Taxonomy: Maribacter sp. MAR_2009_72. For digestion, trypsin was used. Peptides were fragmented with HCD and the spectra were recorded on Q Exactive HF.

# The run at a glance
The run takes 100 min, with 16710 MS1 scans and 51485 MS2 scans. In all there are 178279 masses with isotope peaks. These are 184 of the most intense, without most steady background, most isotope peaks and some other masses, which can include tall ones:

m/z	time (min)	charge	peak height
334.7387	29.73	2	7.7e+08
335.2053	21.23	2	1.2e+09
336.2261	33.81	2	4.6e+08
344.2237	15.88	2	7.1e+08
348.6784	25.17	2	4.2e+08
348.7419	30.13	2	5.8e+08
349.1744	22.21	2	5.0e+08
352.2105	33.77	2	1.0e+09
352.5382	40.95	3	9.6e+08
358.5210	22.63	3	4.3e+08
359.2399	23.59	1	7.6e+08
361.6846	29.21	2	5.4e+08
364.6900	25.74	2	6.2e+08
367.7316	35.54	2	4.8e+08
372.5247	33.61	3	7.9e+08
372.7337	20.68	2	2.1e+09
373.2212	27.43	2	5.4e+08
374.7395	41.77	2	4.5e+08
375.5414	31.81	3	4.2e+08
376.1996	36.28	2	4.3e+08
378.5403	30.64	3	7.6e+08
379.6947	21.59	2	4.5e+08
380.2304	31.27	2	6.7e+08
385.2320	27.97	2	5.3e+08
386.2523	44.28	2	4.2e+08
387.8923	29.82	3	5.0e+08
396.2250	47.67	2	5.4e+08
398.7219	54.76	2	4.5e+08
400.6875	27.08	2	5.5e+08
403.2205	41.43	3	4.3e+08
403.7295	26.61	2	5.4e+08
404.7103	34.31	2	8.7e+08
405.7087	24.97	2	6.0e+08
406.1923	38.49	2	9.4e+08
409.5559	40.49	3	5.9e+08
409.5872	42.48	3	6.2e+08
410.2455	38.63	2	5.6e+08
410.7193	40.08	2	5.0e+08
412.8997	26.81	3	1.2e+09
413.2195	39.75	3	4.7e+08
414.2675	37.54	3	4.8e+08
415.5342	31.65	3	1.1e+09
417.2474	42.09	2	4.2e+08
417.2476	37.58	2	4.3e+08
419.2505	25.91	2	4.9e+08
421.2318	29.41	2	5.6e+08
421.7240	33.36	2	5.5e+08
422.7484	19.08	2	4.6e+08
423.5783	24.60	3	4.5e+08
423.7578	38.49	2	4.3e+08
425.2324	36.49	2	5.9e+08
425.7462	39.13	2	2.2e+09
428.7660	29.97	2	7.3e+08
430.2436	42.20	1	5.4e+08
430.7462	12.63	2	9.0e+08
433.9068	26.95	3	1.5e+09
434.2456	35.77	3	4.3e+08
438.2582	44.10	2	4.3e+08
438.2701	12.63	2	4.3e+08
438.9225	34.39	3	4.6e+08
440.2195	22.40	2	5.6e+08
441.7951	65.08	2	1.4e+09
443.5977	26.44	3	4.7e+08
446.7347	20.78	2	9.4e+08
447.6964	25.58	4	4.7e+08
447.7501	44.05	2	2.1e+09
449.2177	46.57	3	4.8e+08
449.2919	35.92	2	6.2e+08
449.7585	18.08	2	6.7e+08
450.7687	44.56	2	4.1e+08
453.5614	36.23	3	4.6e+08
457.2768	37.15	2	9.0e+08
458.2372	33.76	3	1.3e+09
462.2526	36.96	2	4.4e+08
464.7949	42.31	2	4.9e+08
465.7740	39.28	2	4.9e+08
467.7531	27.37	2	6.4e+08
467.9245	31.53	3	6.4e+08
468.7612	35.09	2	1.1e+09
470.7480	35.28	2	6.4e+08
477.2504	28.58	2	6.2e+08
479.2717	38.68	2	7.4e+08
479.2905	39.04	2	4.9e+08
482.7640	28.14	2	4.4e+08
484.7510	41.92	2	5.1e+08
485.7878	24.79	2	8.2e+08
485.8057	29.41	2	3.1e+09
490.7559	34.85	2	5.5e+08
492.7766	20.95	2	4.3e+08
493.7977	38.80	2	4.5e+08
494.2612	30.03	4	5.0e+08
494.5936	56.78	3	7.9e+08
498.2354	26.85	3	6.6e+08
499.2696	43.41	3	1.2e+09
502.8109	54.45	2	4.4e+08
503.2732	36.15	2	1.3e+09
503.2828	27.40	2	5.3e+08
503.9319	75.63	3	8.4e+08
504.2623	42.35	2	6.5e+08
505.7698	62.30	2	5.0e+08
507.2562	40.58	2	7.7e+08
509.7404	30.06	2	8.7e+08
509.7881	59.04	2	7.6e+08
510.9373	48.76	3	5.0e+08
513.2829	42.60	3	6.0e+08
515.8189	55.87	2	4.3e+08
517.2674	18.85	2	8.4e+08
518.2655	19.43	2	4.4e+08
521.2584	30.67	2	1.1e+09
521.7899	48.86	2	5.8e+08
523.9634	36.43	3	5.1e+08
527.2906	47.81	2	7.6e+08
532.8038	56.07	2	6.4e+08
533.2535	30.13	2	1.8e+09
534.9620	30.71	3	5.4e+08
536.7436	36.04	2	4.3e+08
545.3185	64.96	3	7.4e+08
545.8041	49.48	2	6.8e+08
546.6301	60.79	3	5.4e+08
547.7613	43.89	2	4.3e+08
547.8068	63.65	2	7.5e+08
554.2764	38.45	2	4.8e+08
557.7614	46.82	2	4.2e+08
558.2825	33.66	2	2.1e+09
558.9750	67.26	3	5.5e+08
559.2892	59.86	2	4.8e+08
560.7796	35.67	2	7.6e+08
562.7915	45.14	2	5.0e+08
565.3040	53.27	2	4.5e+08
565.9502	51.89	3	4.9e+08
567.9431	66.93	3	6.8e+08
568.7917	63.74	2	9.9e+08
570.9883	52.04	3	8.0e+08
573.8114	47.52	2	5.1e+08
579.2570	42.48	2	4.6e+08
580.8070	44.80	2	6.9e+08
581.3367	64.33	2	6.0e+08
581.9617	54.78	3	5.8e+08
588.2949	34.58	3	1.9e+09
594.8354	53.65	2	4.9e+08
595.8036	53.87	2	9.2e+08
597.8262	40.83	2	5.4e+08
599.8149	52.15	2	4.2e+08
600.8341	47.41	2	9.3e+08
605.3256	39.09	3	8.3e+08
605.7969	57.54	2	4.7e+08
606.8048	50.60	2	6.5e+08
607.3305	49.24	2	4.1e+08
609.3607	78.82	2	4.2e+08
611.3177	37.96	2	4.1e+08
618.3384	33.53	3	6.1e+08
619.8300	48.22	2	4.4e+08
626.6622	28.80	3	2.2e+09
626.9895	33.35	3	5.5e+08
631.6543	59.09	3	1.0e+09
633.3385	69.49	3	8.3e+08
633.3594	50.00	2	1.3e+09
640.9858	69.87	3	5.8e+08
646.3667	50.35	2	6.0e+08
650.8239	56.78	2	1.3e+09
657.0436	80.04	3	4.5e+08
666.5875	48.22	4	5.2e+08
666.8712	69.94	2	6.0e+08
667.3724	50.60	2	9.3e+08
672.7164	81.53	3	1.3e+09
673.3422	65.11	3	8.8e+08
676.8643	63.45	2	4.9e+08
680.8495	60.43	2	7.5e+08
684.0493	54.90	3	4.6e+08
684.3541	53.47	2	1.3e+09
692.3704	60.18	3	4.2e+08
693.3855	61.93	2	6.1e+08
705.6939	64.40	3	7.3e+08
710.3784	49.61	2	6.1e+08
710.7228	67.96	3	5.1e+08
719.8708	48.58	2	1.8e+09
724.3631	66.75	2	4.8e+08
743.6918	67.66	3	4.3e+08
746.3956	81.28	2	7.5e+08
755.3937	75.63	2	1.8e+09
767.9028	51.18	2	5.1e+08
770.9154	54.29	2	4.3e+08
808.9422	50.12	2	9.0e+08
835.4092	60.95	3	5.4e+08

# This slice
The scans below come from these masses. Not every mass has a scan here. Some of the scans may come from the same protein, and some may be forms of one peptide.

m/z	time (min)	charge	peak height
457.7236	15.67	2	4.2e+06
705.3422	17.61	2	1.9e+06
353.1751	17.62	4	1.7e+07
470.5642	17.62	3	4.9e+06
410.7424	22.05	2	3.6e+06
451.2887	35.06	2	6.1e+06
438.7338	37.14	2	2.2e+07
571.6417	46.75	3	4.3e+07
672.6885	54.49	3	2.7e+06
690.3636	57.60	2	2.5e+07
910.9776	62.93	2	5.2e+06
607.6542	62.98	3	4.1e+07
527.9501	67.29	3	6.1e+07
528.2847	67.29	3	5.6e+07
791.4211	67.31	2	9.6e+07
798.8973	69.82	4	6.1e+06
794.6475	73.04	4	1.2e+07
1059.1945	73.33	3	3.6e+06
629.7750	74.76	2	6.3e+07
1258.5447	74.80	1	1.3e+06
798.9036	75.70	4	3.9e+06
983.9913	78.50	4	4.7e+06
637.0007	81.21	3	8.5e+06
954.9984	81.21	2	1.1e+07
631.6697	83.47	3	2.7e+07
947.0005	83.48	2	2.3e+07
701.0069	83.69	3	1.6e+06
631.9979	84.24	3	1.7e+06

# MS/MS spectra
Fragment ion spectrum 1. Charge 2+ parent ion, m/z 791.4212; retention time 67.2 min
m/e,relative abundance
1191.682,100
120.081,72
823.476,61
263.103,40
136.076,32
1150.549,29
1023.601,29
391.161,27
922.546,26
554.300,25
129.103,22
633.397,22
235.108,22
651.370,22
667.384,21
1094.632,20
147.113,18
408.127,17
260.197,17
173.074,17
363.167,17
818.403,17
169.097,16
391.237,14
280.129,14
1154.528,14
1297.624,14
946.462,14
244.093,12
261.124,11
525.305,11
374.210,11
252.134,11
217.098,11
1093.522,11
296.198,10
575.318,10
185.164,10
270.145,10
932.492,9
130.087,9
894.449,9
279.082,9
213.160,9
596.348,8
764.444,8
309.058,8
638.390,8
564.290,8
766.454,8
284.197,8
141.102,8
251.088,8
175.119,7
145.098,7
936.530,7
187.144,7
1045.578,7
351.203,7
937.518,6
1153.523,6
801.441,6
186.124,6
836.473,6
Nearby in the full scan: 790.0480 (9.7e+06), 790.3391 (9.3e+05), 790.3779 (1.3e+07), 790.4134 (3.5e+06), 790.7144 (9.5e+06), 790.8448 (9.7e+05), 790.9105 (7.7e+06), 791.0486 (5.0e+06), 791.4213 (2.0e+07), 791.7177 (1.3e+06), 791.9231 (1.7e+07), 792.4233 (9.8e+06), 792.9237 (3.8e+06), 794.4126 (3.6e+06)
First choice: FDQPATVGVIYMLK
Assignment confidence: 0.99
Peak annotations: 120.081 -> immonium F, 129.103 -> y(1)-H2O, 130.087 -> y(1)-NH3, 136.076 -> immonium Y, 141.102 -> internal PA-CO, 147.113 -> y(1), 169.097 -> internal PA, 185.164 -> internal VI-CO, 213.160 -> internal VI, 235.108 -> a(2), 244.093 -> internal DQ, 252.134 -> internal PAT-H2O, 260.197 -> y(2), 263.103 -> b(2), 270.145 -> internal PAT, 363.167 -> a(3), 374.210 -> y(3)-NH3, 391.161 -> b(3), 391.237 -> y(3), 525.305 -> internal PATVGV, 554.300 -> y(4), 596.348 -> y(11)++, 651.370 -> y(12)-H2O++, 667.384 -> y(5), 766.454 -> y(6), 823.476 -> y(7), 922.546 -> y(8), 1023.601 -> y(9), 1094.632 -> y(10), 1191.682 -> y(11)

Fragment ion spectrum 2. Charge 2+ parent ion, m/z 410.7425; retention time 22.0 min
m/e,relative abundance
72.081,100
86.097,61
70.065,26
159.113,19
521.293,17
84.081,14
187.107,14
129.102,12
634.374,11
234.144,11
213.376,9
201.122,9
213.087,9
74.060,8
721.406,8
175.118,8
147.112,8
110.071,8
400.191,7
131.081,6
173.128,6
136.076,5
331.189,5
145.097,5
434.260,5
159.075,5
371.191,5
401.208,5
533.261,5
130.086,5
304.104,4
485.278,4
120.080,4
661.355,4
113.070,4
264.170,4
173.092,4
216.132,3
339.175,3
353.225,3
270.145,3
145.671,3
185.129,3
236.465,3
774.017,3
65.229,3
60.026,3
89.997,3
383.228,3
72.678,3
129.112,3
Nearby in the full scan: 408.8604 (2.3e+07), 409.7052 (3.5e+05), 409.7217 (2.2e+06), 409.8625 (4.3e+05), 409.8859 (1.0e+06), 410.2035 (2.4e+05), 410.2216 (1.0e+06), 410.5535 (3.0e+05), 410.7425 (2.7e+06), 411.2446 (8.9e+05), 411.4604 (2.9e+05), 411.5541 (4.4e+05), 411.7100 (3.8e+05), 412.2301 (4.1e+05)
First choice: VSISTVSK
Assignment confidence: 0.99
Peak annotations: 72.081 -> immonium V, 74.060 -> immonium T, 84.081 -> immonium K-NH3, 86.097 -> immonium L/I, 129.102 -> y(1)-H2O, 130.086 -> y(1)-NH3, 147.112 -> y(1), 159.113 -> a(2), 173.128 -> internal SI-CO, 187.107 -> b(2), 201.122 -> internal SI, 216.132 -> y(2)-H2O, 234.144 -> y(2), 434.260 -> y(4), 521.293 -> y(5), 634.374 -> y(6), 721.406 -> y(7)

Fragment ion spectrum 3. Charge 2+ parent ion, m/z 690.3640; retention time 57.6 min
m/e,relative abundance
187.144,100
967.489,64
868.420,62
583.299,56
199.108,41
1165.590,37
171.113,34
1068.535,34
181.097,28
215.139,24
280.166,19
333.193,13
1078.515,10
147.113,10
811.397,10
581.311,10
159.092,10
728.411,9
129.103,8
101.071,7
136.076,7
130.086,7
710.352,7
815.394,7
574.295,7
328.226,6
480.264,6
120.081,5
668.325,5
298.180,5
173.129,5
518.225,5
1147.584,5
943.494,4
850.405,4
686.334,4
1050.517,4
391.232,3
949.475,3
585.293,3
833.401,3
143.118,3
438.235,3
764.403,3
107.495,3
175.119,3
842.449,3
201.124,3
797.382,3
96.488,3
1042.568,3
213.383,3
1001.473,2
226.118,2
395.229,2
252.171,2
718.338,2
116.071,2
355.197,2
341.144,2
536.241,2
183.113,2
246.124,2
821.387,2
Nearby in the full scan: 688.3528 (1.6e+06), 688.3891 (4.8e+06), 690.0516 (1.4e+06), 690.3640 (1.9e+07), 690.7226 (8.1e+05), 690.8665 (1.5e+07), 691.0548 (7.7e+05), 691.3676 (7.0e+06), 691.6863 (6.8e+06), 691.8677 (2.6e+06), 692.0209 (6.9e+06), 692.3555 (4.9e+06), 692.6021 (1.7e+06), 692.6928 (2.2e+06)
First choice: TLPTVGTETFWK
Assignment confidence: 0.99
Peak annotations: 120.081 -> immonium F, 129.103 -> y(1)-H2O, 130.086 -> y(1)-NH3, 147.113 -> y(1), 159.092 -> immonium W, 171.113 -> internal PT-CO, 173.129 -> internal TV-CO, 181.097 -> internal PT-H2O, 183.113 -> internal TV-H2O, 187.144 -> a(2), 199.108 -> internal PT, 201.124 -> internal TV, 215.139 -> b(2), 333.193 -> y(2), 355.197 -> internal PTVG, 395.229 -> b(4)-H2O, 480.264 -> y(3), 574.295 -> y(10)-H2O++, 581.311 -> y(4), 583.299 -> y(10)++, 585.293 -> internal PTVGTE, 710.352 -> y(5), 811.397 -> y(6), 850.405 -> y(7)-H2O, 868.420 -> y(7), 949.475 -> y(8)-H2O, 967.489 -> y(8), 1068.535 -> y(9), 1147.584 -> y(10)-H2O, 1165.590 -> y(10)

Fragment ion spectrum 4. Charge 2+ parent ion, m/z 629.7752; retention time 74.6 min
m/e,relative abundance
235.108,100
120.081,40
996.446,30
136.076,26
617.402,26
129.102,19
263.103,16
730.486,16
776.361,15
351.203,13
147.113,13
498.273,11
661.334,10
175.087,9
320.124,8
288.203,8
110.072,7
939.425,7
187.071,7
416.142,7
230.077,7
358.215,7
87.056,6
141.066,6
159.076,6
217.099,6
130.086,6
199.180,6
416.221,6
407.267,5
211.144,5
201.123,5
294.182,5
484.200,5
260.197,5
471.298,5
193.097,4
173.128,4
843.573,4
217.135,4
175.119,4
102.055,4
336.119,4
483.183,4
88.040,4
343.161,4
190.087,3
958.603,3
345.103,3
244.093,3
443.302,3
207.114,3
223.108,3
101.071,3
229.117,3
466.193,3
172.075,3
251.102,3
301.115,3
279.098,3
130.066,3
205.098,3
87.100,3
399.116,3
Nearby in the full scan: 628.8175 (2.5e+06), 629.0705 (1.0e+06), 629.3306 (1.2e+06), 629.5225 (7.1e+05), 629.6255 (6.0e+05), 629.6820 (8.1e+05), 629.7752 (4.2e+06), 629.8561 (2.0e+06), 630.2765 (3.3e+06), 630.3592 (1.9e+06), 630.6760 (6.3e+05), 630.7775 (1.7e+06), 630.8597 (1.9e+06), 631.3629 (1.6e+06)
First choice: DFGYDYFGFK
Assignment confidence: 0.99
Peak annotations: 88.040 -> a(1), 120.081 -> immonium F, 129.102 -> y(1)-H2O, 130.086 -> y(1)-NH3, 136.076 -> immonium Y, 147.113 -> y(1), 205.098 -> internal FG, 235.108 -> a(2), 251.102 -> internal YD-CO, 263.103 -> b(2), 279.098 -> internal YD, 294.182 -> y(2), 320.124 -> b(3), 336.119 -> internal GYD, 351.203 -> y(3), 483.183 -> b(4), 498.273 -> y(4), 661.334 -> y(5), 776.361 -> y(6), 939.425 -> y(7), 996.446 -> y(8)

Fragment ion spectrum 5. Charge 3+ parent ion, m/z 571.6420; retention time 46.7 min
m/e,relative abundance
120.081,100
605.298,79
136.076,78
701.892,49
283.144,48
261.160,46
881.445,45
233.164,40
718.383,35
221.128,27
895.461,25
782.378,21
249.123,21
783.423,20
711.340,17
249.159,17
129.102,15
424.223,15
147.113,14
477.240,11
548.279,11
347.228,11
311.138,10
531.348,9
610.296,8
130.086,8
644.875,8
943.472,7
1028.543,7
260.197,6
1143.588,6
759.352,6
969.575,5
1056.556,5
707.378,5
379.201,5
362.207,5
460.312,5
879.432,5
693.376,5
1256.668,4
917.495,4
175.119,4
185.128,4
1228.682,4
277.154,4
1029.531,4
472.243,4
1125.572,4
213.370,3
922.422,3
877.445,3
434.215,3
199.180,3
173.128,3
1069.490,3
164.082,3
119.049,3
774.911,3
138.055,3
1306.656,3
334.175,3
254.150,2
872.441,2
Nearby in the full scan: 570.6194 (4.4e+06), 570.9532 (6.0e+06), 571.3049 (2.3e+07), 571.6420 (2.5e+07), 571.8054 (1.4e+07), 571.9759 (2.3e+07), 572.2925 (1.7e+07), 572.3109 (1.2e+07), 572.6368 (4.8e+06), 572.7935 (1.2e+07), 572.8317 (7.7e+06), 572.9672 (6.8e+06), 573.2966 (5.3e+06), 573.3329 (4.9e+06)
First choice: FYNYRPNNIALSLK
Assignment confidence: 0.99
Peak annotations: 120.081 -> immonium F, 129.102 -> y(1)-H2O, 130.086 -> y(1)-NH3, 136.076 -> immonium Y, 147.113 -> y(1), 185.128 -> internal IA, 260.197 -> y(2), 283.144 -> a(2), 311.138 -> b(2), 347.228 -> y(3), 434.215 -> internal NYR, 460.312 -> y(4), 531.348 -> y(5), 644.875 -> y(11)++, 693.376 -> y(12)-NH3++, 701.892 -> y(12)++, 783.423 -> y(13)++, 969.575 -> y(9), 1069.490 -> b(8)

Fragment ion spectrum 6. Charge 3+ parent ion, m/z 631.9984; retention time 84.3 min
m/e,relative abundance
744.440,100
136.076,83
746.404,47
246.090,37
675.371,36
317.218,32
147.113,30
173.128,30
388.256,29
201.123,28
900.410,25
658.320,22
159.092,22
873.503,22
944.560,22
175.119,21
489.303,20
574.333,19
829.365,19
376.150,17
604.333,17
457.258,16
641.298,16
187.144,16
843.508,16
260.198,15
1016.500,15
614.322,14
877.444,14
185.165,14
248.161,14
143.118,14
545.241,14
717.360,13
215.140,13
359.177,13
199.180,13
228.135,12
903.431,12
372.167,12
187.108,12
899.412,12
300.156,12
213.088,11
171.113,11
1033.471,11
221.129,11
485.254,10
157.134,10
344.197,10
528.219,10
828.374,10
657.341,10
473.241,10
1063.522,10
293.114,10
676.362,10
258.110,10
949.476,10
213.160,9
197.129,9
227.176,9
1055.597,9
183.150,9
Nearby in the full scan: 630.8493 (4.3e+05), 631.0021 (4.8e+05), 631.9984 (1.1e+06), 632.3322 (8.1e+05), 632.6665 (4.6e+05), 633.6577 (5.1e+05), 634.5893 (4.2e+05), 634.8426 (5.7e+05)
First choice: MNIGQ(deam)IYETVLGWAGLK
Assignment confidence: 0.90
Peak annotations: 136.076 -> immonium Y, 143.118 -> internal IG-CO, 147.113 -> y(1), 159.092 -> immonium W, 171.113 -> internal IG, 173.128 -> internal TV-CO, 185.165 -> internal VL-CO, 201.123 -> internal TV, 213.160 -> internal VL, 228.135 -> internal NI, 246.090 -> b(2), 260.198 -> y(2), 293.114 -> internal YE, 300.156 -> internal IGQ(deam), 317.218 -> y(3), 359.177 -> b(3), 372.167 -> internal GWAG, 388.256 -> y(4), 528.219 -> b(5)-NH3, 545.241 -> b(5), 574.333 -> y(5), 614.322 -> y(6)-NH3, 641.298 -> b(6)-NH3, 658.320 -> b(6), 675.371 -> y(12)++, 744.440 -> y(7), 843.508 -> y(8), 944.560 -> y(9), 1033.471 -> b(9)-H2O, 1055.597 -> y(10)-H2O

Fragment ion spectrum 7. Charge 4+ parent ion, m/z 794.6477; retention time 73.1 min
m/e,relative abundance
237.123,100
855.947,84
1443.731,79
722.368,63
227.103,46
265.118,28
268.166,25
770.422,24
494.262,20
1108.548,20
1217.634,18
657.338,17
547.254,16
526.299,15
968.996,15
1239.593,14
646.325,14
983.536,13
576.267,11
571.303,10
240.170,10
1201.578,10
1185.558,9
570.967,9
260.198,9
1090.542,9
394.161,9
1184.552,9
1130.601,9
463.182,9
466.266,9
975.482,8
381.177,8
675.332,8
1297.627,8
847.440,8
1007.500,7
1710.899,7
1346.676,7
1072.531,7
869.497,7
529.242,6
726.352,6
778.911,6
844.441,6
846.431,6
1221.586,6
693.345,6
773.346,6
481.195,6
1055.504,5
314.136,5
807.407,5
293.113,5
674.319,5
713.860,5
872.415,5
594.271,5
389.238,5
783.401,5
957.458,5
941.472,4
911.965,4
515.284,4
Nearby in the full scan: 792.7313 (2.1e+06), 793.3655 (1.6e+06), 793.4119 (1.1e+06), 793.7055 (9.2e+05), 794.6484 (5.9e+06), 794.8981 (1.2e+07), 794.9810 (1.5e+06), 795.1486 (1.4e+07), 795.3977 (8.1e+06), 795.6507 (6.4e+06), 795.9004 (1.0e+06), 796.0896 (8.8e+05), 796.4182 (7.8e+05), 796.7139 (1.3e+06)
First choice: TYESIVKGETMPEPGLPESFNVLMHELK
Assignment confidence: 0.99
Peak annotations: 227.103 -> internal PE, 237.123 -> a(2), 260.198 -> y(2), 265.118 -> b(2), 268.166 -> internal PGL, 293.113 -> internal YE, 314.136 -> internal PES, 381.177 -> internal PEPG, 389.238 -> y(3), 394.161 -> b(3), 463.182 -> b(4)-H2O, 481.195 -> b(4), 494.262 -> internal PEPGL, 526.299 -> y(4), 570.967 -> y(15)+++, 571.303 -> y(15)+++ isotope, 576.267 -> b(5)-H2O, 594.271 -> b(5), 657.338 -> y(5), 674.319 -> internal PESFNV, 675.332 -> b(6)-H2O, 693.345 -> b(6), 713.860 -> y(12)-NH3++, 722.368 -> y(12)++, 770.422 -> y(6), 778.911 -> y(13)++, 847.440 -> y(15)-NH3++, 855.947 -> y(15)++, 869.497 -> y(7), 968.996 -> y(17)++, 983.536 -> y(8), 1007.500 -> b(9), 1090.542 -> b(10)-H2O, 1108.548 -> b(10), 1130.601 -> y(9), 1217.634 -> y(10), 1221.586 -> b(11)-H2O, 1239.593 -> b(11), 1346.676 -> y(11), 1443.731 -> y(12), 1710.899 -> y(15)

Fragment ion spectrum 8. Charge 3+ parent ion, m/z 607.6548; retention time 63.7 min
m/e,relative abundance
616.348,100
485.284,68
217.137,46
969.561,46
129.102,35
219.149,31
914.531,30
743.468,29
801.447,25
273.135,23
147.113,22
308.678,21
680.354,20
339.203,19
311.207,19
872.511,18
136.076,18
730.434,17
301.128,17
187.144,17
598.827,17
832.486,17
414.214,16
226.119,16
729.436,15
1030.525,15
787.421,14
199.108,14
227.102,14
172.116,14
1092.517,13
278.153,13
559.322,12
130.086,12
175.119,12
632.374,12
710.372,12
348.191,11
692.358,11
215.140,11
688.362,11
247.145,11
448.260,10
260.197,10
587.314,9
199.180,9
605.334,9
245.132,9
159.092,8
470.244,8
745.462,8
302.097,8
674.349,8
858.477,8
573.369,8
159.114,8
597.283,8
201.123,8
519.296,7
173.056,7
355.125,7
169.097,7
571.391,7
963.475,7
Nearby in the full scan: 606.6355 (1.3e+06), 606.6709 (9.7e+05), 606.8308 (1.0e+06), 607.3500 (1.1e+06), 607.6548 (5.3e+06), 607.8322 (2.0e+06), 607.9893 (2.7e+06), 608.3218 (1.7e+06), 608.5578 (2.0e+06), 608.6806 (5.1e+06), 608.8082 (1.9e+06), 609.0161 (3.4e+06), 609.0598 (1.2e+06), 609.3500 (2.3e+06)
First choice: DKFTISVGDELPAGIMK
Assignment confidence: 0.99
Peak annotations: 129.102 -> y(1)-H2O, 130.086 -> y(1)-NH3, 147.113 -> y(1), 226.119 -> b(2)-H2O, 227.102 -> b(2)-NH3, 278.153 -> y(2), 302.097 -> internal GDE, 308.678 -> y(6)++, 339.203 -> internal LPAG, 448.260 -> y(4), 470.244 -> internal PAGIM, 519.296 -> y(5), 587.314 -> b(5)-H2O, 605.334 -> b(5), 616.348 -> y(6), 674.349 -> b(6)-H2O, 692.358 -> b(6), 729.436 -> y(7), 858.477 -> y(8), 963.475 -> b(9), 1030.525 -> y(10), 1092.517 -> b(10)

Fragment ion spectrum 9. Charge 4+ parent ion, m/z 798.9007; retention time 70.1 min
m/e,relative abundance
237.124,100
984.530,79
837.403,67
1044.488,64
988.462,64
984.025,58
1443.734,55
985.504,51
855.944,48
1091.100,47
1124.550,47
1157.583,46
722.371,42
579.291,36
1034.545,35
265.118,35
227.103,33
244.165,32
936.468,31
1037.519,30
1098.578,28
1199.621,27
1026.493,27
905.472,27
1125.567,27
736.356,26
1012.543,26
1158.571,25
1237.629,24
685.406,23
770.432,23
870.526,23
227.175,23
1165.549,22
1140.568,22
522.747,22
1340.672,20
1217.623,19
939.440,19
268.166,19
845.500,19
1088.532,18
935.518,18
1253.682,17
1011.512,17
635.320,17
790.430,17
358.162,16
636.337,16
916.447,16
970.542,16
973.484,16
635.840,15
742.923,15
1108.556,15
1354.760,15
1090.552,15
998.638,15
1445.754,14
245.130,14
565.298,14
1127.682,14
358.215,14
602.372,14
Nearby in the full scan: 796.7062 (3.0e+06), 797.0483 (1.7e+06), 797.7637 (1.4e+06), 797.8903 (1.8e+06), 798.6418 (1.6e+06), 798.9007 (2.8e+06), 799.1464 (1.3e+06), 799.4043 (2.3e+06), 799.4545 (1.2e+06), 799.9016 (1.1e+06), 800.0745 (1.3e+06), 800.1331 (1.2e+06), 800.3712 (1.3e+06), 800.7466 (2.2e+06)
First choice: TYESIVKGETM(ox)PEPGLPESFNVLMHELK isolated at M+1
Assignment confidence: 0.60
Peak annotations: 237.124 -> a(2), 265.118 -> b(2), 268.166 -> internal PGL, 722.371 -> y(12)++, 770.432 -> y(6), 855.944 -> y(15)++, 1090.552 -> b(10)-H2O, 1108.556 -> b(10), 1199.621 -> y(10)-H2O, 1217.623 -> y(10), 1443.734 -> y(12)

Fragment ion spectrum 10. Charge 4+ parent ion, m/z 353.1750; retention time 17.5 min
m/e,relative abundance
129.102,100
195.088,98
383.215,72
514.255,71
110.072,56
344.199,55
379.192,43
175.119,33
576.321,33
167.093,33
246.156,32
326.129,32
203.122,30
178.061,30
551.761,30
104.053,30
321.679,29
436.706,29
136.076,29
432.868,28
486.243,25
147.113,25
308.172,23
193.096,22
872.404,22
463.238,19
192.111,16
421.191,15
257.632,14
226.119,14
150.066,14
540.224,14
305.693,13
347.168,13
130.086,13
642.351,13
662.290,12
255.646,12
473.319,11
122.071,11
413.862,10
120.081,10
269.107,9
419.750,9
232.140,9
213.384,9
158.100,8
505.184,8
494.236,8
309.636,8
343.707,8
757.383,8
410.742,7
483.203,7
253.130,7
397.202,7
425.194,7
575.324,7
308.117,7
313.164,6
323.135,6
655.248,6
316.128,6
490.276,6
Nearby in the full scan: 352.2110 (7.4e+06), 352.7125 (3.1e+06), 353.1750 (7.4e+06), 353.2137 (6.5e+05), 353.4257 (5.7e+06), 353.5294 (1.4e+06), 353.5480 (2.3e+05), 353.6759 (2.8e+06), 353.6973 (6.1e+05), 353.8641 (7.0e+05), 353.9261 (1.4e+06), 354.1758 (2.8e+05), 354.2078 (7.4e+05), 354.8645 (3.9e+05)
First choice: LGHMVDDKMHAR
Assignment confidence: 0.99
Peak annotations: 104.053 -> immonium M, 110.072 -> immonium H, 167.093 -> internal GH-CO, 175.119 -> y(1), 192.111 -> y(3)++, 195.088 -> internal GH, 246.156 -> y(2), 253.130 -> y(6)+++, 257.632 -> y(4)++, 269.107 -> internal HM, 308.172 -> b(3), 313.164 -> y(5)-NH3++, 321.679 -> y(5)++, 326.129 -> internal GHM, 379.192 -> y(6)++, 383.215 -> y(3), 397.202 -> internal KMH, 413.862 -> y(10)+++, 425.194 -> internal GHMV, 432.868 -> y(11)+++, 436.706 -> y(7)++, 483.203 -> internal HMVD, 486.243 -> y(8)++, 514.255 -> y(4), 551.761 -> y(9)++, 642.351 -> y(5), 757.383 -> y(6), 872.404 -> y(7)

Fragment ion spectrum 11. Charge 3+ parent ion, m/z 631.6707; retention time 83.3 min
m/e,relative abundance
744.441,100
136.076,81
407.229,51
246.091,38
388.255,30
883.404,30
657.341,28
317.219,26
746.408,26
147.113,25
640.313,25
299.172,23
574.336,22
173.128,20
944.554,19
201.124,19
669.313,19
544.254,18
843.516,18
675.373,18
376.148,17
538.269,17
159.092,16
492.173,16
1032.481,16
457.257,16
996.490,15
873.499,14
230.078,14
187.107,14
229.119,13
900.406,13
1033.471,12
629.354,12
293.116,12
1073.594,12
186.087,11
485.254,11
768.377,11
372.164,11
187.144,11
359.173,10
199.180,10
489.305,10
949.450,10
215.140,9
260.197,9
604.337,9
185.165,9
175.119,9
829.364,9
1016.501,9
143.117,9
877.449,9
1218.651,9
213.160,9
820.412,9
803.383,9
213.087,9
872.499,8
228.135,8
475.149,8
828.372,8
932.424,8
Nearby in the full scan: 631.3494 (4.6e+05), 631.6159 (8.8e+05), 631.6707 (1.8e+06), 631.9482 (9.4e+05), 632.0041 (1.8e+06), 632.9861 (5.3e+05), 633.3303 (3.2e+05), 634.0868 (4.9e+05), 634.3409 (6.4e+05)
Relative to scan 6, the neutral mass is about 0.98 Da lighter. Recurring here: scan 6's y(2), y(3), y(4), y(5), y(7), y(8), y(9) and y(12)++. Shifted by that mass: that scan's b(5) to 544.254, b(6) to 657.341.
First choice: MNIGQIYETVLGWAGLK
Assignment confidence: 0.99
Peak annotations: 136.076 -> immonium Y, 147.113 -> y(1), 159.092 -> immonium W, 173.128 -> internal TV-CO, 185.165 -> internal VL-CO, 186.087 -> internal GQ, 201.124 -> internal TV, 213.160 -> internal VL, 228.135 -> internal NI, 246.091 -> b(2), 260.197 -> y(2), 293.116 -> internal YE, 299.172 -> internal IGQ, 317.219 -> y(3), 359.173 -> b(3), 372.164 -> internal GWAG, 388.255 -> y(4), 544.254 -> b(5), 574.336 -> y(5), 640.313 -> b(6)-NH3, 657.341 -> b(6), 675.373 -> y(12)++, 744.441 -> y(7), 803.383 -> b(7)-NH3, 820.412 -> b(7), 843.516 -> y(8), 932.424 -> b(8)-NH3, 944.554 -> y(9), 949.450 -> b(8), 1032.481 -> b(9)-H2O, 1033.471 -> b(9)-NH3, 1073.594 -> y(10), 1218.651 -> y(11)-H2O

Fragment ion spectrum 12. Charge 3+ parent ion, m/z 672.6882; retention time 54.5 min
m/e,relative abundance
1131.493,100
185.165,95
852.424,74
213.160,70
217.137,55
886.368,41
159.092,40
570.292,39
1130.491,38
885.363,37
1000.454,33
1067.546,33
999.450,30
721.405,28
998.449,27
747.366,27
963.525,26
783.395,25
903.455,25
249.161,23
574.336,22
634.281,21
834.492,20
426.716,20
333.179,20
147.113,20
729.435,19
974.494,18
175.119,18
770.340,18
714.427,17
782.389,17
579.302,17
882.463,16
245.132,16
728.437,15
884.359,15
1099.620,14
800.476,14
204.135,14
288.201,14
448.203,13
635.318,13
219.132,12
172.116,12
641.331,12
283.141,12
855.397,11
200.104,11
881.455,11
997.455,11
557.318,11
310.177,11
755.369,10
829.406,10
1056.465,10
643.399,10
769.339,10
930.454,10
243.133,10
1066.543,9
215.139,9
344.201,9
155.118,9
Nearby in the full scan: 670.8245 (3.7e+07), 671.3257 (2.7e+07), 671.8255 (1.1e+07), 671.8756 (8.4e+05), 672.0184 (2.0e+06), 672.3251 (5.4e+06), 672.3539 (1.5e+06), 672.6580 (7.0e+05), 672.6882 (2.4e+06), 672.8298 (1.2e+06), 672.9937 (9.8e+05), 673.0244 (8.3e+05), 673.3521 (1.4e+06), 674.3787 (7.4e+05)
First choice: KAFNIFIEAQPNAPYYK isolated at M+2
Assignment confidence: 0.98
Peak annotations: 147.113 -> y(1), 310.177 -> y(2), 426.716 -> y(7)++, 570.292 -> y(4), 574.336 -> b(5), 641.331 -> y(5), 721.405 -> b(6), 755.369 -> y(6), 834.492 -> b(7), 852.424 -> y(7), 963.525 -> b(8)

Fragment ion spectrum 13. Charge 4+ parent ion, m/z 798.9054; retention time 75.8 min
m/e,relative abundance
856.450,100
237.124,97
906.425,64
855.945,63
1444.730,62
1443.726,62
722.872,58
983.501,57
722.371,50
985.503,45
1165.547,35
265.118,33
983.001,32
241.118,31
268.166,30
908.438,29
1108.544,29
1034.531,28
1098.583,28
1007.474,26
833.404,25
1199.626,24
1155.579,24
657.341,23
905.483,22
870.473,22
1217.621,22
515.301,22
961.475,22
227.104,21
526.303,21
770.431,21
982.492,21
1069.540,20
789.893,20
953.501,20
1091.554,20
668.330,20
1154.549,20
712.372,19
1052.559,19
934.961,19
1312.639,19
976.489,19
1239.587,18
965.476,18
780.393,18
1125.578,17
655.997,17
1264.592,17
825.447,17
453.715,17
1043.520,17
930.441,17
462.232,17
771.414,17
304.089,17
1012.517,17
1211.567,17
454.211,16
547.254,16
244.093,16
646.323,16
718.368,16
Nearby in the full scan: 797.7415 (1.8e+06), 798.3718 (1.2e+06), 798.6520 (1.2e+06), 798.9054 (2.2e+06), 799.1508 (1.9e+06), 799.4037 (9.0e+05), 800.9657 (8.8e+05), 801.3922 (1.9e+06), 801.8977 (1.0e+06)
First choice: TYESIVKGETM(ox)PEPGLPESFNVLMHELK isolated at M+1
Assignment confidence: 0.90
Peak annotations: 237.124 -> a(2), 265.118 -> b(2), 268.166 -> internal PGL, 526.303 -> y(4), 646.323 -> y(17)+++, 657.341 -> y(5), 722.371 -> y(12)++, 722.872 -> y(12)++ isotope, 770.431 -> y(6), 855.945 -> y(15)++, 856.450 -> y(15)++ isotope, 976.489 -> y(26)+++, 1108.544 -> b(10), 1199.626 -> y(10)-H2O, 1211.567 -> b(22)++, 1217.621 -> y(10), 1443.726 -> y(12), 1444.730 -> y(12) isotope

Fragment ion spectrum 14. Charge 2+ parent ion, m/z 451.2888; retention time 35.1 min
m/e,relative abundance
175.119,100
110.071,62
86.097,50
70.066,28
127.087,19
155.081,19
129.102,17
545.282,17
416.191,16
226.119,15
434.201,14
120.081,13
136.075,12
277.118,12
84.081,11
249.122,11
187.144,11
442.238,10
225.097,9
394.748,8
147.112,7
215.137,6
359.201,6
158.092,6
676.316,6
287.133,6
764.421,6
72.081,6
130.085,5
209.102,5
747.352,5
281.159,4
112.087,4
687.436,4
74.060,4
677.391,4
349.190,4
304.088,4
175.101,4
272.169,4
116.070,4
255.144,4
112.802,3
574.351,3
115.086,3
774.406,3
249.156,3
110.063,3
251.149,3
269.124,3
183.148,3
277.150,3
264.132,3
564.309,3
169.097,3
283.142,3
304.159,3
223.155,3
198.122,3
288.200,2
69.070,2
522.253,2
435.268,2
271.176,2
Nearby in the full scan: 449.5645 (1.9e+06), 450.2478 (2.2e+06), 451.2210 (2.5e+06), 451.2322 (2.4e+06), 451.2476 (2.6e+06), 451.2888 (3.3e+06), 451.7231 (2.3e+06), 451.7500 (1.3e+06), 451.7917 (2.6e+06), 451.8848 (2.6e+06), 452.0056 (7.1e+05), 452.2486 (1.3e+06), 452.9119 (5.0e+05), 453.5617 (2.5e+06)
First choice: ITLKDIAK
Assignment confidence: 0.55
Peak annotations: 74.060 -> immonium T, 84.081 -> immonium K-NH3, 86.097 -> immonium L/I, 129.102 -> y(1)-H2O, 130.085 -> y(1)-NH3, 147.112 -> y(1), 187.144 -> a(2), 215.137 -> b(2), 394.748 -> y(7)++, 574.351 -> y(5), 687.436 -> y(6)
Likely co-fragmented peptide: GPAMWSPR, charge 2, m/z 451.22; its peaks: 155.081 -> b(2), 175.119 -> y(1), 226.119 -> b(3), 272.169 -> y(2), 359.201 -> y(3), 545.282 -> y(4), 676.316 -> y(5), 747.352 -> y(6)

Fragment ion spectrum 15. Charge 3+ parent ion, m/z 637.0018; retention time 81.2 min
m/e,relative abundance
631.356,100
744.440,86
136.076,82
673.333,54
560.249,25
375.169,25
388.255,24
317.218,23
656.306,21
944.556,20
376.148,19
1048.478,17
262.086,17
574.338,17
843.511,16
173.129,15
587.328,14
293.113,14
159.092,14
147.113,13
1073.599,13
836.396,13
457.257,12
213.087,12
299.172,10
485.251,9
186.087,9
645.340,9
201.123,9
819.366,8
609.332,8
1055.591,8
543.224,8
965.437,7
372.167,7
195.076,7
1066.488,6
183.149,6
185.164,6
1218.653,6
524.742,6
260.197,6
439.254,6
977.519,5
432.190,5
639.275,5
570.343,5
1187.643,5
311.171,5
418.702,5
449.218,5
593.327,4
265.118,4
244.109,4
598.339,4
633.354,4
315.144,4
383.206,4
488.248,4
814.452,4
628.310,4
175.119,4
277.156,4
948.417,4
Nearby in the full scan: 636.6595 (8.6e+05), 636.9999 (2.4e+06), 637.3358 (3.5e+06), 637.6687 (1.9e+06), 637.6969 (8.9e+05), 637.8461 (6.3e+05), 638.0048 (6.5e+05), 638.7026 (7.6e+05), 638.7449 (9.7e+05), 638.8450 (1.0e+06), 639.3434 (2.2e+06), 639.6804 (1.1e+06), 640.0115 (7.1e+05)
Against scan 11, this peptide measures about 15.99 Da heavier. Recurring here: that scan's y(2), y(3), y(4), y(5), y(7), y(8), y(9) and y(10). Shifted by that mass: scan 11's b(2) to 262.086, b(3) to 375.169, b(5) to 560.249, b(6) to 673.333, b(7) to 836.396.
First choice: M(ox)NIGQIYETVLGWAGLK
Assignment confidence: 0.99
Peak annotations: 136.076 -> immonium Y, 147.113 -> y(1), 159.092 -> immonium W, 173.129 -> internal TV-CO, 186.087 -> internal GQ, 201.123 -> internal TV, 244.109 -> internal GW, 260.197 -> y(2), 262.086 -> b(2), 265.118 -> internal YE-CO, 277.156 -> internal IY, 293.113 -> internal YE, 299.172 -> internal IGQ, 311.171 -> b(3)-CH4SO, 315.144 -> internal GWA, 317.218 -> y(3), 372.167 -> internal GWAG, 375.169 -> b(3), 388.255 -> y(4), 432.190 -> b(4), 543.224 -> b(5)-NH3, 560.249 -> b(5), 574.338 -> y(5), 609.332 -> b(6)-CH4SO, 631.356 -> y(6), 645.340 -> a(6), 656.306 -> b(6)-NH3, 673.333 -> b(6), 744.440 -> y(7), 819.366 -> b(7)-NH3, 836.396 -> b(7), 843.511 -> y(8), 944.556 -> y(9), 948.417 -> b(8)-NH3, 965.437 -> b(8), 1048.478 -> b(9)-H2O, 1055.591 -> y(10)-H2O, 1066.488 -> b(9), 1073.599 -> y(10), 1218.653 -> y(11)-H2O

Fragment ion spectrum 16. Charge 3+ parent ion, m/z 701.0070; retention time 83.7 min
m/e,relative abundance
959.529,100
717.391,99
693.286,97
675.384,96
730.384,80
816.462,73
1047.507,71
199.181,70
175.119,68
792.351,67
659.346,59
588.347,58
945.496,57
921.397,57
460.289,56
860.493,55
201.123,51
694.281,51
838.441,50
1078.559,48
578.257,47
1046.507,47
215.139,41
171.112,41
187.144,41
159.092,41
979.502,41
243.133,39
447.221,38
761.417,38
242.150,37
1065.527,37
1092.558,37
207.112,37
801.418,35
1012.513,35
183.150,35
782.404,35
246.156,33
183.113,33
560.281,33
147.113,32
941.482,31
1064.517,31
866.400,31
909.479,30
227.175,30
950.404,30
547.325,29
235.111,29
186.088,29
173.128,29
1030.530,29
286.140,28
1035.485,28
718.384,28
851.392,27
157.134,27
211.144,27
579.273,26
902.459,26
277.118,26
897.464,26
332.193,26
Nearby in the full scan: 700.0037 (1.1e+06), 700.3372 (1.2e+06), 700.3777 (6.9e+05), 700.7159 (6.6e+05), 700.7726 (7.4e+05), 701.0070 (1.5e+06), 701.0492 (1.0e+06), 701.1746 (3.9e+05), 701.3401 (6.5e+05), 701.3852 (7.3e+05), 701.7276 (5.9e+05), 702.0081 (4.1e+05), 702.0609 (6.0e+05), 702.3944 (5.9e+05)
First choice: FGEMEVWALEAYGASATLR
Assignment confidence: 0.90
Peak annotations: 159.092 -> immonium W, 175.119 -> y(1), 460.289 -> y(4), 547.325 -> y(5), 675.384 -> y(7), 693.286 -> b(6), 838.441 -> y(8), 909.479 -> y(9), 950.404 -> b(8)
Likely co-fragmented peptide: KVSFADLVVLAGTAAVENAAR, charge 3, m/z 701.39; its peaks: 246.156 -> y(2), 560.281 -> y(5), 659.346 -> y(6), 730.384 -> y(7), 761.417 -> b(7), 801.418 -> y(8), 860.493 -> b(8), 1030.530 -> y(11)

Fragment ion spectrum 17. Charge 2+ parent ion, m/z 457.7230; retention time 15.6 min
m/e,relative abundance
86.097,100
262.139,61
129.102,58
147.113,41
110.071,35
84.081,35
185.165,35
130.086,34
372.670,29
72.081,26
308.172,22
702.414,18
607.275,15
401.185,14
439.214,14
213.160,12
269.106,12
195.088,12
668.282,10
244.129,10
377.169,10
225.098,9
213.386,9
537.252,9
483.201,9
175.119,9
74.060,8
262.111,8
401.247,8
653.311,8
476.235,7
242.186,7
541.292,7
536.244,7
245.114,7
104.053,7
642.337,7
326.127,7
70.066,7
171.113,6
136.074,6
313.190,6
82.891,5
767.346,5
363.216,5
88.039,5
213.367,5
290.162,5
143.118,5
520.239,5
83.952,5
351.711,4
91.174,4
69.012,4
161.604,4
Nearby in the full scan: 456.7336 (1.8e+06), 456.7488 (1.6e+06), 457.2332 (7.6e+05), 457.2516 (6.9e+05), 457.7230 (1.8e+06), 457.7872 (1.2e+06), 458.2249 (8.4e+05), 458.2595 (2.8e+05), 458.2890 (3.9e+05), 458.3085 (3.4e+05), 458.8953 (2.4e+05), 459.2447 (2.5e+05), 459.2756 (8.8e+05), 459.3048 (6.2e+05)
Relative to scan 10, the neutral mass is about 495.24 Da lighter. Shared peaks include that scan's b(3). Moved by the same mass: scan 10's y(5) to 147.113 (y(1) here), y(6) to 262.139 (y(2) here), y(7) to 377.169 (y(3) here).
First choice: LGHMVDDK
Assignment confidence: 0.99
Peak annotations: 72.081 -> immonium V, 84.081 -> immonium K-NH3, 86.097 -> immonium L/I, 88.039 -> immonium D, 104.053 -> immonium M, 110.071 -> immonium H, 129.102 -> y(1)-H2O, 130.086 -> y(1)-NH3, 143.118 -> a(2), 147.113 -> y(1), 171.113 -> b(2), 195.088 -> internal GH, 244.129 -> y(2)-H2O, 245.114 -> y(2)-NH3, 262.139 -> y(2), 269.106 -> internal HM, 290.162 -> b(3)-H2O, 308.172 -> b(3), 326.127 -> internal GHM, 372.670 -> y(6)++, 377.169 -> y(3), 401.185 -> y(7)++, 439.214 -> b(4), 476.235 -> y(4), 483.201 -> internal HMVD, 607.275 -> y(5), 653.311 -> b(6)

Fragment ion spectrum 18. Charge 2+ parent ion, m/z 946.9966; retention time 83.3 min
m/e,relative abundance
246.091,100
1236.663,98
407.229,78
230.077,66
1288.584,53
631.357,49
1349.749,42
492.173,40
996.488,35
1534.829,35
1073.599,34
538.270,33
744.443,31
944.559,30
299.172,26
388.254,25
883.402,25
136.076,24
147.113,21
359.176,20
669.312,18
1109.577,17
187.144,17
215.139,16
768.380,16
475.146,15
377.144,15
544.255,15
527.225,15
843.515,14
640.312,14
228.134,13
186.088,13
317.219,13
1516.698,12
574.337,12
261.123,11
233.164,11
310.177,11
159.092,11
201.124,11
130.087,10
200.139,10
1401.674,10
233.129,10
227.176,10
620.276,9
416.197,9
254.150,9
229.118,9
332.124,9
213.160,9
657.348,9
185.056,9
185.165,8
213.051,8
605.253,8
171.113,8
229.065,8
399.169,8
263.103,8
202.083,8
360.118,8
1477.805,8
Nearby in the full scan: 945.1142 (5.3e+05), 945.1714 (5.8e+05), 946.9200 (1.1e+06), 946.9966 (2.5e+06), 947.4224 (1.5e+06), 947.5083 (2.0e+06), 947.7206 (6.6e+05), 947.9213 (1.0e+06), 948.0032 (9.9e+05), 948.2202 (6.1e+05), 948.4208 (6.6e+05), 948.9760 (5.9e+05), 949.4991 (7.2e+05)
The same neutral mass as scan 11, in a different charge state and at about the same time. The peaks in common include that scan's y(1), y(3), y(4), y(5), y(7), y(8), y(9) and y(10).
First choice: MNIGQIYETVLGWAGLK
Assignment confidence: 0.99
Peak annotations: 130.087 -> y(1)-NH3, 136.076 -> immonium Y, 147.113 -> y(1), 159.092 -> immonium W, 171.113 -> internal IG, 185.165 -> internal VL-CO, 186.088 -> internal GQ, 200.139 -> internal NI-CO, 201.124 -> internal TV, 213.160 -> internal VL, 228.134 -> internal NI, 229.065 -> b(2)-NH3, 246.091 -> b(2), 299.172 -> internal IGQ, 317.219 -> y(3), 359.176 -> b(3), 388.254 -> y(4), 399.169 -> b(4)-NH3, 416.197 -> b(4), 527.225 -> b(5)-NH3, 544.255 -> b(5), 574.337 -> y(5), 631.357 -> y(6), 640.312 -> b(6)-NH3, 744.443 -> y(7), 843.515 -> y(8), 944.559 -> y(9), 1073.599 -> y(10), 1236.663 -> y(11), 1349.749 -> y(12), 1477.805 -> y(13), 1534.829 -> y(14)

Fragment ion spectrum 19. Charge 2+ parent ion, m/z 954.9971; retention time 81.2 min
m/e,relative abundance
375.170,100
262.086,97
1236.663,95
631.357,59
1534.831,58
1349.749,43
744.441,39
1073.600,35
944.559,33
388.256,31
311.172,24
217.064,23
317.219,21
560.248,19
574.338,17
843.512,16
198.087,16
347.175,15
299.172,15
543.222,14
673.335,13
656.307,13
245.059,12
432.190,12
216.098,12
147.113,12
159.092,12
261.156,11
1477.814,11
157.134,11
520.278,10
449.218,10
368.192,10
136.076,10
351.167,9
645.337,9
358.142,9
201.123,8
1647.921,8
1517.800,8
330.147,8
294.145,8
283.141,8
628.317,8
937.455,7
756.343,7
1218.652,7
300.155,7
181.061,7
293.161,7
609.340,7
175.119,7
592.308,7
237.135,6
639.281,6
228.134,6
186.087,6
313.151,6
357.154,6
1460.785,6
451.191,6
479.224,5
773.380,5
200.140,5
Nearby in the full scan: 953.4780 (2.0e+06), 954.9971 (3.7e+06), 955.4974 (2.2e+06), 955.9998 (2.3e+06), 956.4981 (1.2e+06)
Same neutral mass as scan 15, at another charge and at about the same time. Shared peaks include that scan's y(3), y(4), y(5), y(6), y(7), y(8), y(9) and y(10).
First choice: M(ox)NIGQIYETVLGWAGLK
Assignment confidence: 0.99
Peak annotations: 136.076 -> immonium Y, 147.113 -> y(1), 159.092 -> immonium W, 186.087 -> internal GQ, 198.087 -> b(2)-CH4SO, 200.140 -> internal NI-CO, 201.123 -> internal TV, 228.134 -> internal NI, 245.059 -> b(2)-NH3, 262.086 -> b(2), 299.172 -> internal IGQ, 311.172 -> b(3)-CH4SO, 317.219 -> y(3), 347.175 -> a(3), 358.142 -> b(3)-NH3, 368.192 -> b(4)-CH4SO, 375.170 -> b(3), 388.256 -> y(4), 432.190 -> b(4), 543.222 -> b(5)-NH3, 560.248 -> b(5), 574.338 -> y(5), 609.340 -> b(6)-CH4SO, 631.357 -> y(6), 645.337 -> a(6), 656.307 -> b(6)-NH3, 673.335 -> b(6), 744.441 -> y(7), 843.512 -> y(8), 944.559 -> y(9), 1073.600 -> y(10), 1218.652 -> y(11)-H2O, 1236.663 -> y(11), 1349.749 -> y(12), 1460.785 -> y(13)-NH3, 1477.814 -> y(13), 1517.800 -> y(14)-NH3, 1534.831 -> y(14), 1647.921 -> y(15)

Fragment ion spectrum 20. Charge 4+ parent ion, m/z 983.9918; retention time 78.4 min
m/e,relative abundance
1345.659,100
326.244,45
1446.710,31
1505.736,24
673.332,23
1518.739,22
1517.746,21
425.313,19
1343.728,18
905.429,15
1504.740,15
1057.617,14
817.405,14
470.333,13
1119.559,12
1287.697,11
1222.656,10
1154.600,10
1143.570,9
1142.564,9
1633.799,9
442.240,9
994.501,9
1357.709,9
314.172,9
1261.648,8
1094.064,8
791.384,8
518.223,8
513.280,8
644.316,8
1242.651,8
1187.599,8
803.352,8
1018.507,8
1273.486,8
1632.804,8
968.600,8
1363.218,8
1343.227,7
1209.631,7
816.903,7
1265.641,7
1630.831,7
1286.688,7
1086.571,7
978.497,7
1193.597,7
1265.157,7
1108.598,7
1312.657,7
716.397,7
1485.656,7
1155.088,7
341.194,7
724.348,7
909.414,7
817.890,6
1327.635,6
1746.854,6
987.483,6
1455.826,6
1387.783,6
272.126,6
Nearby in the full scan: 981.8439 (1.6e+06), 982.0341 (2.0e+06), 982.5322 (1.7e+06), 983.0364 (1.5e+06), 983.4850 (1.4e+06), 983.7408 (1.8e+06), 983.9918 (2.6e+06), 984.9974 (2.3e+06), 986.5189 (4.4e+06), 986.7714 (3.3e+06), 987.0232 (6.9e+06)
First choice: VIIVVDDENRENEGDFLAAAELATPETINFMATHGK isolated at M+3
Assignment confidence: 0.80
Other candidates: VIIVVDDEN(deam)RENEGDFLAAAELATPETINFMATHGK isolated at M+2 - 0.05
A deamidated peptide is hard to tell from a heavier isotope of the unmodified one.
Peak annotations for the leading candidate: 272.126 -> internal AAE, 314.172 -> internal VVD, 326.244 -> b(3), 341.194 -> y(3), 425.313 -> b(4), 442.240 -> y(4), 513.280 -> y(5), 644.316 -> y(6), 673.332 -> y(12)++, 791.384 -> y(7), 905.429 -> y(8), 1018.507 -> y(9), 1119.559 -> y(10), 1265.641 -> b(11)-NH3, 1327.635 -> y(12)-H2O, 1345.659 -> y(12), 1446.710 -> y(13), 1504.740 -> b(28)-NH3++, 1517.746 -> y(14), 1518.739 -> y(14) isotope, 1630.831 -> y(15)

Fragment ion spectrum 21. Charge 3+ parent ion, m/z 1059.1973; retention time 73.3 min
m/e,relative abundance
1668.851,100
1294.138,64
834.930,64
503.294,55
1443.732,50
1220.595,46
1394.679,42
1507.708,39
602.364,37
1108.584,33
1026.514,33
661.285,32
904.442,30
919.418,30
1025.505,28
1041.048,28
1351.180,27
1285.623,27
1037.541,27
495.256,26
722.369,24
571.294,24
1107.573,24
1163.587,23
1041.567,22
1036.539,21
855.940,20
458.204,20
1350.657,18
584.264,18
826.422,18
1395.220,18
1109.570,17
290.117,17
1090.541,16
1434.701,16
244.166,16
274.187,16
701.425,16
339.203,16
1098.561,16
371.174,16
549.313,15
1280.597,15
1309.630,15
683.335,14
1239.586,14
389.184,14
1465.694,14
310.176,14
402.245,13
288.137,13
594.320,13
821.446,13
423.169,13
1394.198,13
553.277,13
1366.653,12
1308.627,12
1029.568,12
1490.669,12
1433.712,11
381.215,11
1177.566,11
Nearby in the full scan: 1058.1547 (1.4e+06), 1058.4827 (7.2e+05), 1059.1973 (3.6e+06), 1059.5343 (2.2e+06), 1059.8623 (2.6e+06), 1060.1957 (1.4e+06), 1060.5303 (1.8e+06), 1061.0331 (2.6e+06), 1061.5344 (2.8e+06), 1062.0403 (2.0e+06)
Same neutral mass as scan 7, at another charge and at about the same time. Shared peaks include scan 7's b(11), y(12), y(12)++ and y(15)++.
First choice: TYESIVKGETMPEPGLPESFNVLMHELK
Assignment confidence: 0.60
Peak annotations: 495.256 -> b(9)-H2O++, 722.369 -> y(12)++, 821.446 -> b(7), 855.940 -> y(15)++, 1025.505 -> y(18)-H2O++, 1090.541 -> b(10)-H2O, 1239.586 -> b(11), 1394.198 -> b(25)++, 1443.732 -> y(12), 1465.694 -> b(13)

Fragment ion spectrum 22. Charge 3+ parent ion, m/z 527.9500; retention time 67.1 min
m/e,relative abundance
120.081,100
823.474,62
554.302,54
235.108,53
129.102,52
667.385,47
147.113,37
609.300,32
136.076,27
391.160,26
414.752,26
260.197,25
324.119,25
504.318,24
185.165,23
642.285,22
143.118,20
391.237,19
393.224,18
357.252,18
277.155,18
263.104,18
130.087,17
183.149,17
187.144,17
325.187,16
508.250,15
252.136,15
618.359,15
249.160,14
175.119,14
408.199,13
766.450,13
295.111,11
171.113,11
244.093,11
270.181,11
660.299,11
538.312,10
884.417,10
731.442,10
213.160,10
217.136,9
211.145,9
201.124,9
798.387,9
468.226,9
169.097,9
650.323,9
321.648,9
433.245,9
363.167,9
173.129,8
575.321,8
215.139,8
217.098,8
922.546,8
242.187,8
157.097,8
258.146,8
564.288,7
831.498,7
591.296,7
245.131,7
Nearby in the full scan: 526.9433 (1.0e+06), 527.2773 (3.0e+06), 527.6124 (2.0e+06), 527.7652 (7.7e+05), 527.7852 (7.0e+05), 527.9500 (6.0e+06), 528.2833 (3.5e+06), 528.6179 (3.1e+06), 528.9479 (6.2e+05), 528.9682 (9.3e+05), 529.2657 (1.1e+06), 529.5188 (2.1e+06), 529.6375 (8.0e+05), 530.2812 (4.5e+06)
Same neutral mass as scan 1, at another charge and at about the same time. The peaks in common include scan 1's y(1), y(2), y(3), y(4), y(5), y(6), y(7) and y(8).
First choice: FDQPATVGVIYMLK
Assignment confidence: 0.99
Peak annotations: 120.081 -> immonium F, 129.102 -> y(1)-H2O, 130.087 -> y(1)-NH3, 136.076 -> immonium Y, 147.113 -> y(1), 157.097 -> internal VG, 169.097 -> internal PA, 173.129 -> internal TV-CO, 185.165 -> internal VI-CO, 201.124 -> internal TV, 213.160 -> internal VI, 217.136 -> internal ML-CO, 235.108 -> a(2), 242.187 -> y(2)-H2O, 244.093 -> internal DQ, 245.131 -> internal ML, 249.160 -> internal IY-CO, 258.146 -> internal TVG, 260.197 -> y(2), 263.104 -> b(2), 270.181 -> internal GVI, 277.155 -> internal IY, 295.111 -> internal YM, 363.167 -> a(3), 391.160 -> b(3), 391.237 -> y(3), 408.199 -> internal IYM, 433.245 -> internal GVIY, 554.302 -> y(4), 642.285 -> b(6)-H2O, 660.299 -> b(6), 667.385 -> y(5), 766.450 -> y(6), 798.387 -> b(8)-H2O, 823.474 -> y(7), 922.546 -> y(8)

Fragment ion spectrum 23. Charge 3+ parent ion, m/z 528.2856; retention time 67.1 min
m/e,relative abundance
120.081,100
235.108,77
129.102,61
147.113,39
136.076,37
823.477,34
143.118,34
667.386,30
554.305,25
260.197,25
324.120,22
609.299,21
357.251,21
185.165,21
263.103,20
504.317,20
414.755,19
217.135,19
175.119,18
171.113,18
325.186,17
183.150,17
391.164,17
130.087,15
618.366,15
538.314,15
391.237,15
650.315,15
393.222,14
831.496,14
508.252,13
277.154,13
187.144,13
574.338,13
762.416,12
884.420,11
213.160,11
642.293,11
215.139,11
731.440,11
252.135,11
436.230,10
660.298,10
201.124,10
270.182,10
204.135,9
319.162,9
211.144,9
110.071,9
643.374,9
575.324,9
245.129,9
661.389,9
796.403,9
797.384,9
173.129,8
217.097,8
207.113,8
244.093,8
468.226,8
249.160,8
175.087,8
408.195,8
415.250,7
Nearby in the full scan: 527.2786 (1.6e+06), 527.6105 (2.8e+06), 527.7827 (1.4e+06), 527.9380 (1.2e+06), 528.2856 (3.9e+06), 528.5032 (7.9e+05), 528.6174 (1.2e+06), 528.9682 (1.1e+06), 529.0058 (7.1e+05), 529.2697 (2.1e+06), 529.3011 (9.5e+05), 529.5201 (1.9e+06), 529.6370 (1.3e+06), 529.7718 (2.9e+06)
First choice: FDQPATVGVIYMLK isolated at M+1
Assignment confidence: 0.99
Peak annotations: 120.081 -> immonium F, 129.102 -> y(1)-H2O, 130.087 -> y(1)-NH3, 136.076 -> immonium Y, 147.113 -> y(1), 235.108 -> a(2), 260.197 -> y(2), 263.103 -> b(2), 270.182 -> internal GVI, 391.164 -> b(3), 391.237 -> y(3), 408.195 -> internal IYM, 554.305 -> y(4), 642.293 -> b(6)-H2O, 660.298 -> b(6), 667.386 -> y(5), 823.477 -> y(7)

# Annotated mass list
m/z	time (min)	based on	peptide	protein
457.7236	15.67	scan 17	LGHMVDDK	rpoB
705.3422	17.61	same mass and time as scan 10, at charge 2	LGHMVDDKMHAR	rpoB
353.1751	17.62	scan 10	LGHMVDDKMHAR	rpoB
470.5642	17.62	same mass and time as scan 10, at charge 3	LGHMVDDKMHAR	rpoB
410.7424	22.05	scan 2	VSISTVSK	LacI family transcriptional regulator (A0ABY0V021)
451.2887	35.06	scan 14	ITLKDIAK (uncertain)	a variant or close relative of LacI family transcriptional regulator (A0ABY0V021), if the peptide is right
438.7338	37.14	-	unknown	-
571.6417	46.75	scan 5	FYNYRPNNIALSLK	LacI family transcriptional regulator (A0ABY0V021)
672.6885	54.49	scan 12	KAFNIFIEAQPNAPYYK isolated at M+2	-
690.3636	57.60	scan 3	TLPTVGTETFWK	-
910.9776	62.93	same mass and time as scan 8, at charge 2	DKFTISVGDELPAGIMK	rpoB
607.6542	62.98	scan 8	DKFTISVGDELPAGIMK	rpoB
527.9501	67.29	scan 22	FDQPATVGVIYMLK	rpoB
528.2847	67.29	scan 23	FDQPATVGVIYMLK isolated at M+1	rpoB
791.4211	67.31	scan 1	FDQPATVGVIYMLK	rpoB
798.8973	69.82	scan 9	TYESIVKGETM(ox)PEPGLPESFNVLMHELK isolated at M+1 (uncertain)	rpoB, if the peptide is right
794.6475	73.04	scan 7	TYESIVKGETMPEPGLPESFNVLMHELK	rpoB
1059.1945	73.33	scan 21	TYESIVKGETMPEPGLPESFNVLMHELK (uncertain)	rpoB, if the peptide is right
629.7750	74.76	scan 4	DFGYDYFGFK	-
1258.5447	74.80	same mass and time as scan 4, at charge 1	DFGYDYFGFK	-
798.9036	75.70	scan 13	TYESIVKGETM(ox)PEPGLPESFNVLMHELK isolated at M+1	rpoB
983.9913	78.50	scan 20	VIIVVDDENRENEGDFLAAAELATPETINFMATHGK isolated at M+3 (uncertain)	-
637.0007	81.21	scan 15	M(ox)NIGQIYETVLGWAGLK	rpoB
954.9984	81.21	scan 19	M(ox)NIGQIYETVLGWAGLK	rpoB
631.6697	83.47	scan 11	MNIGQIYETVLGWAGLK	rpoB
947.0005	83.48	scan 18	MNIGQIYETVLGWAGLK	rpoB
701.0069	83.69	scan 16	FGEMEVWALEAYGASATLR	rpoB
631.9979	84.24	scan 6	MNIGQ(deam)IYETVLGWAGLK	rpoB

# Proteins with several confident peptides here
- Scans 1, 6, 7, 8, 10, 11, 13, 15, 16, 17, 18, 19, 22 and 23: 7 peptides of DNA-directed RNA polymerase subunit beta (rpoB, A0ABY0U2M5, Maribacter dokdonensis). These scans cover residues 1014-1030, 1089-1105, 1149-1174, 1198-1216 and 1232-1259 of its 1269 residues. Scans 9 and 21 may belong here too.
- Scans 2 and 5: 2 peptides of LacI family transcriptional regulator (SAMN05192545_3842, A0ABY0V021, Maribacter dokdonensis). These scans cover residues 16-23 and 45-58 of its 340 residues. Scan 14 may belong here too.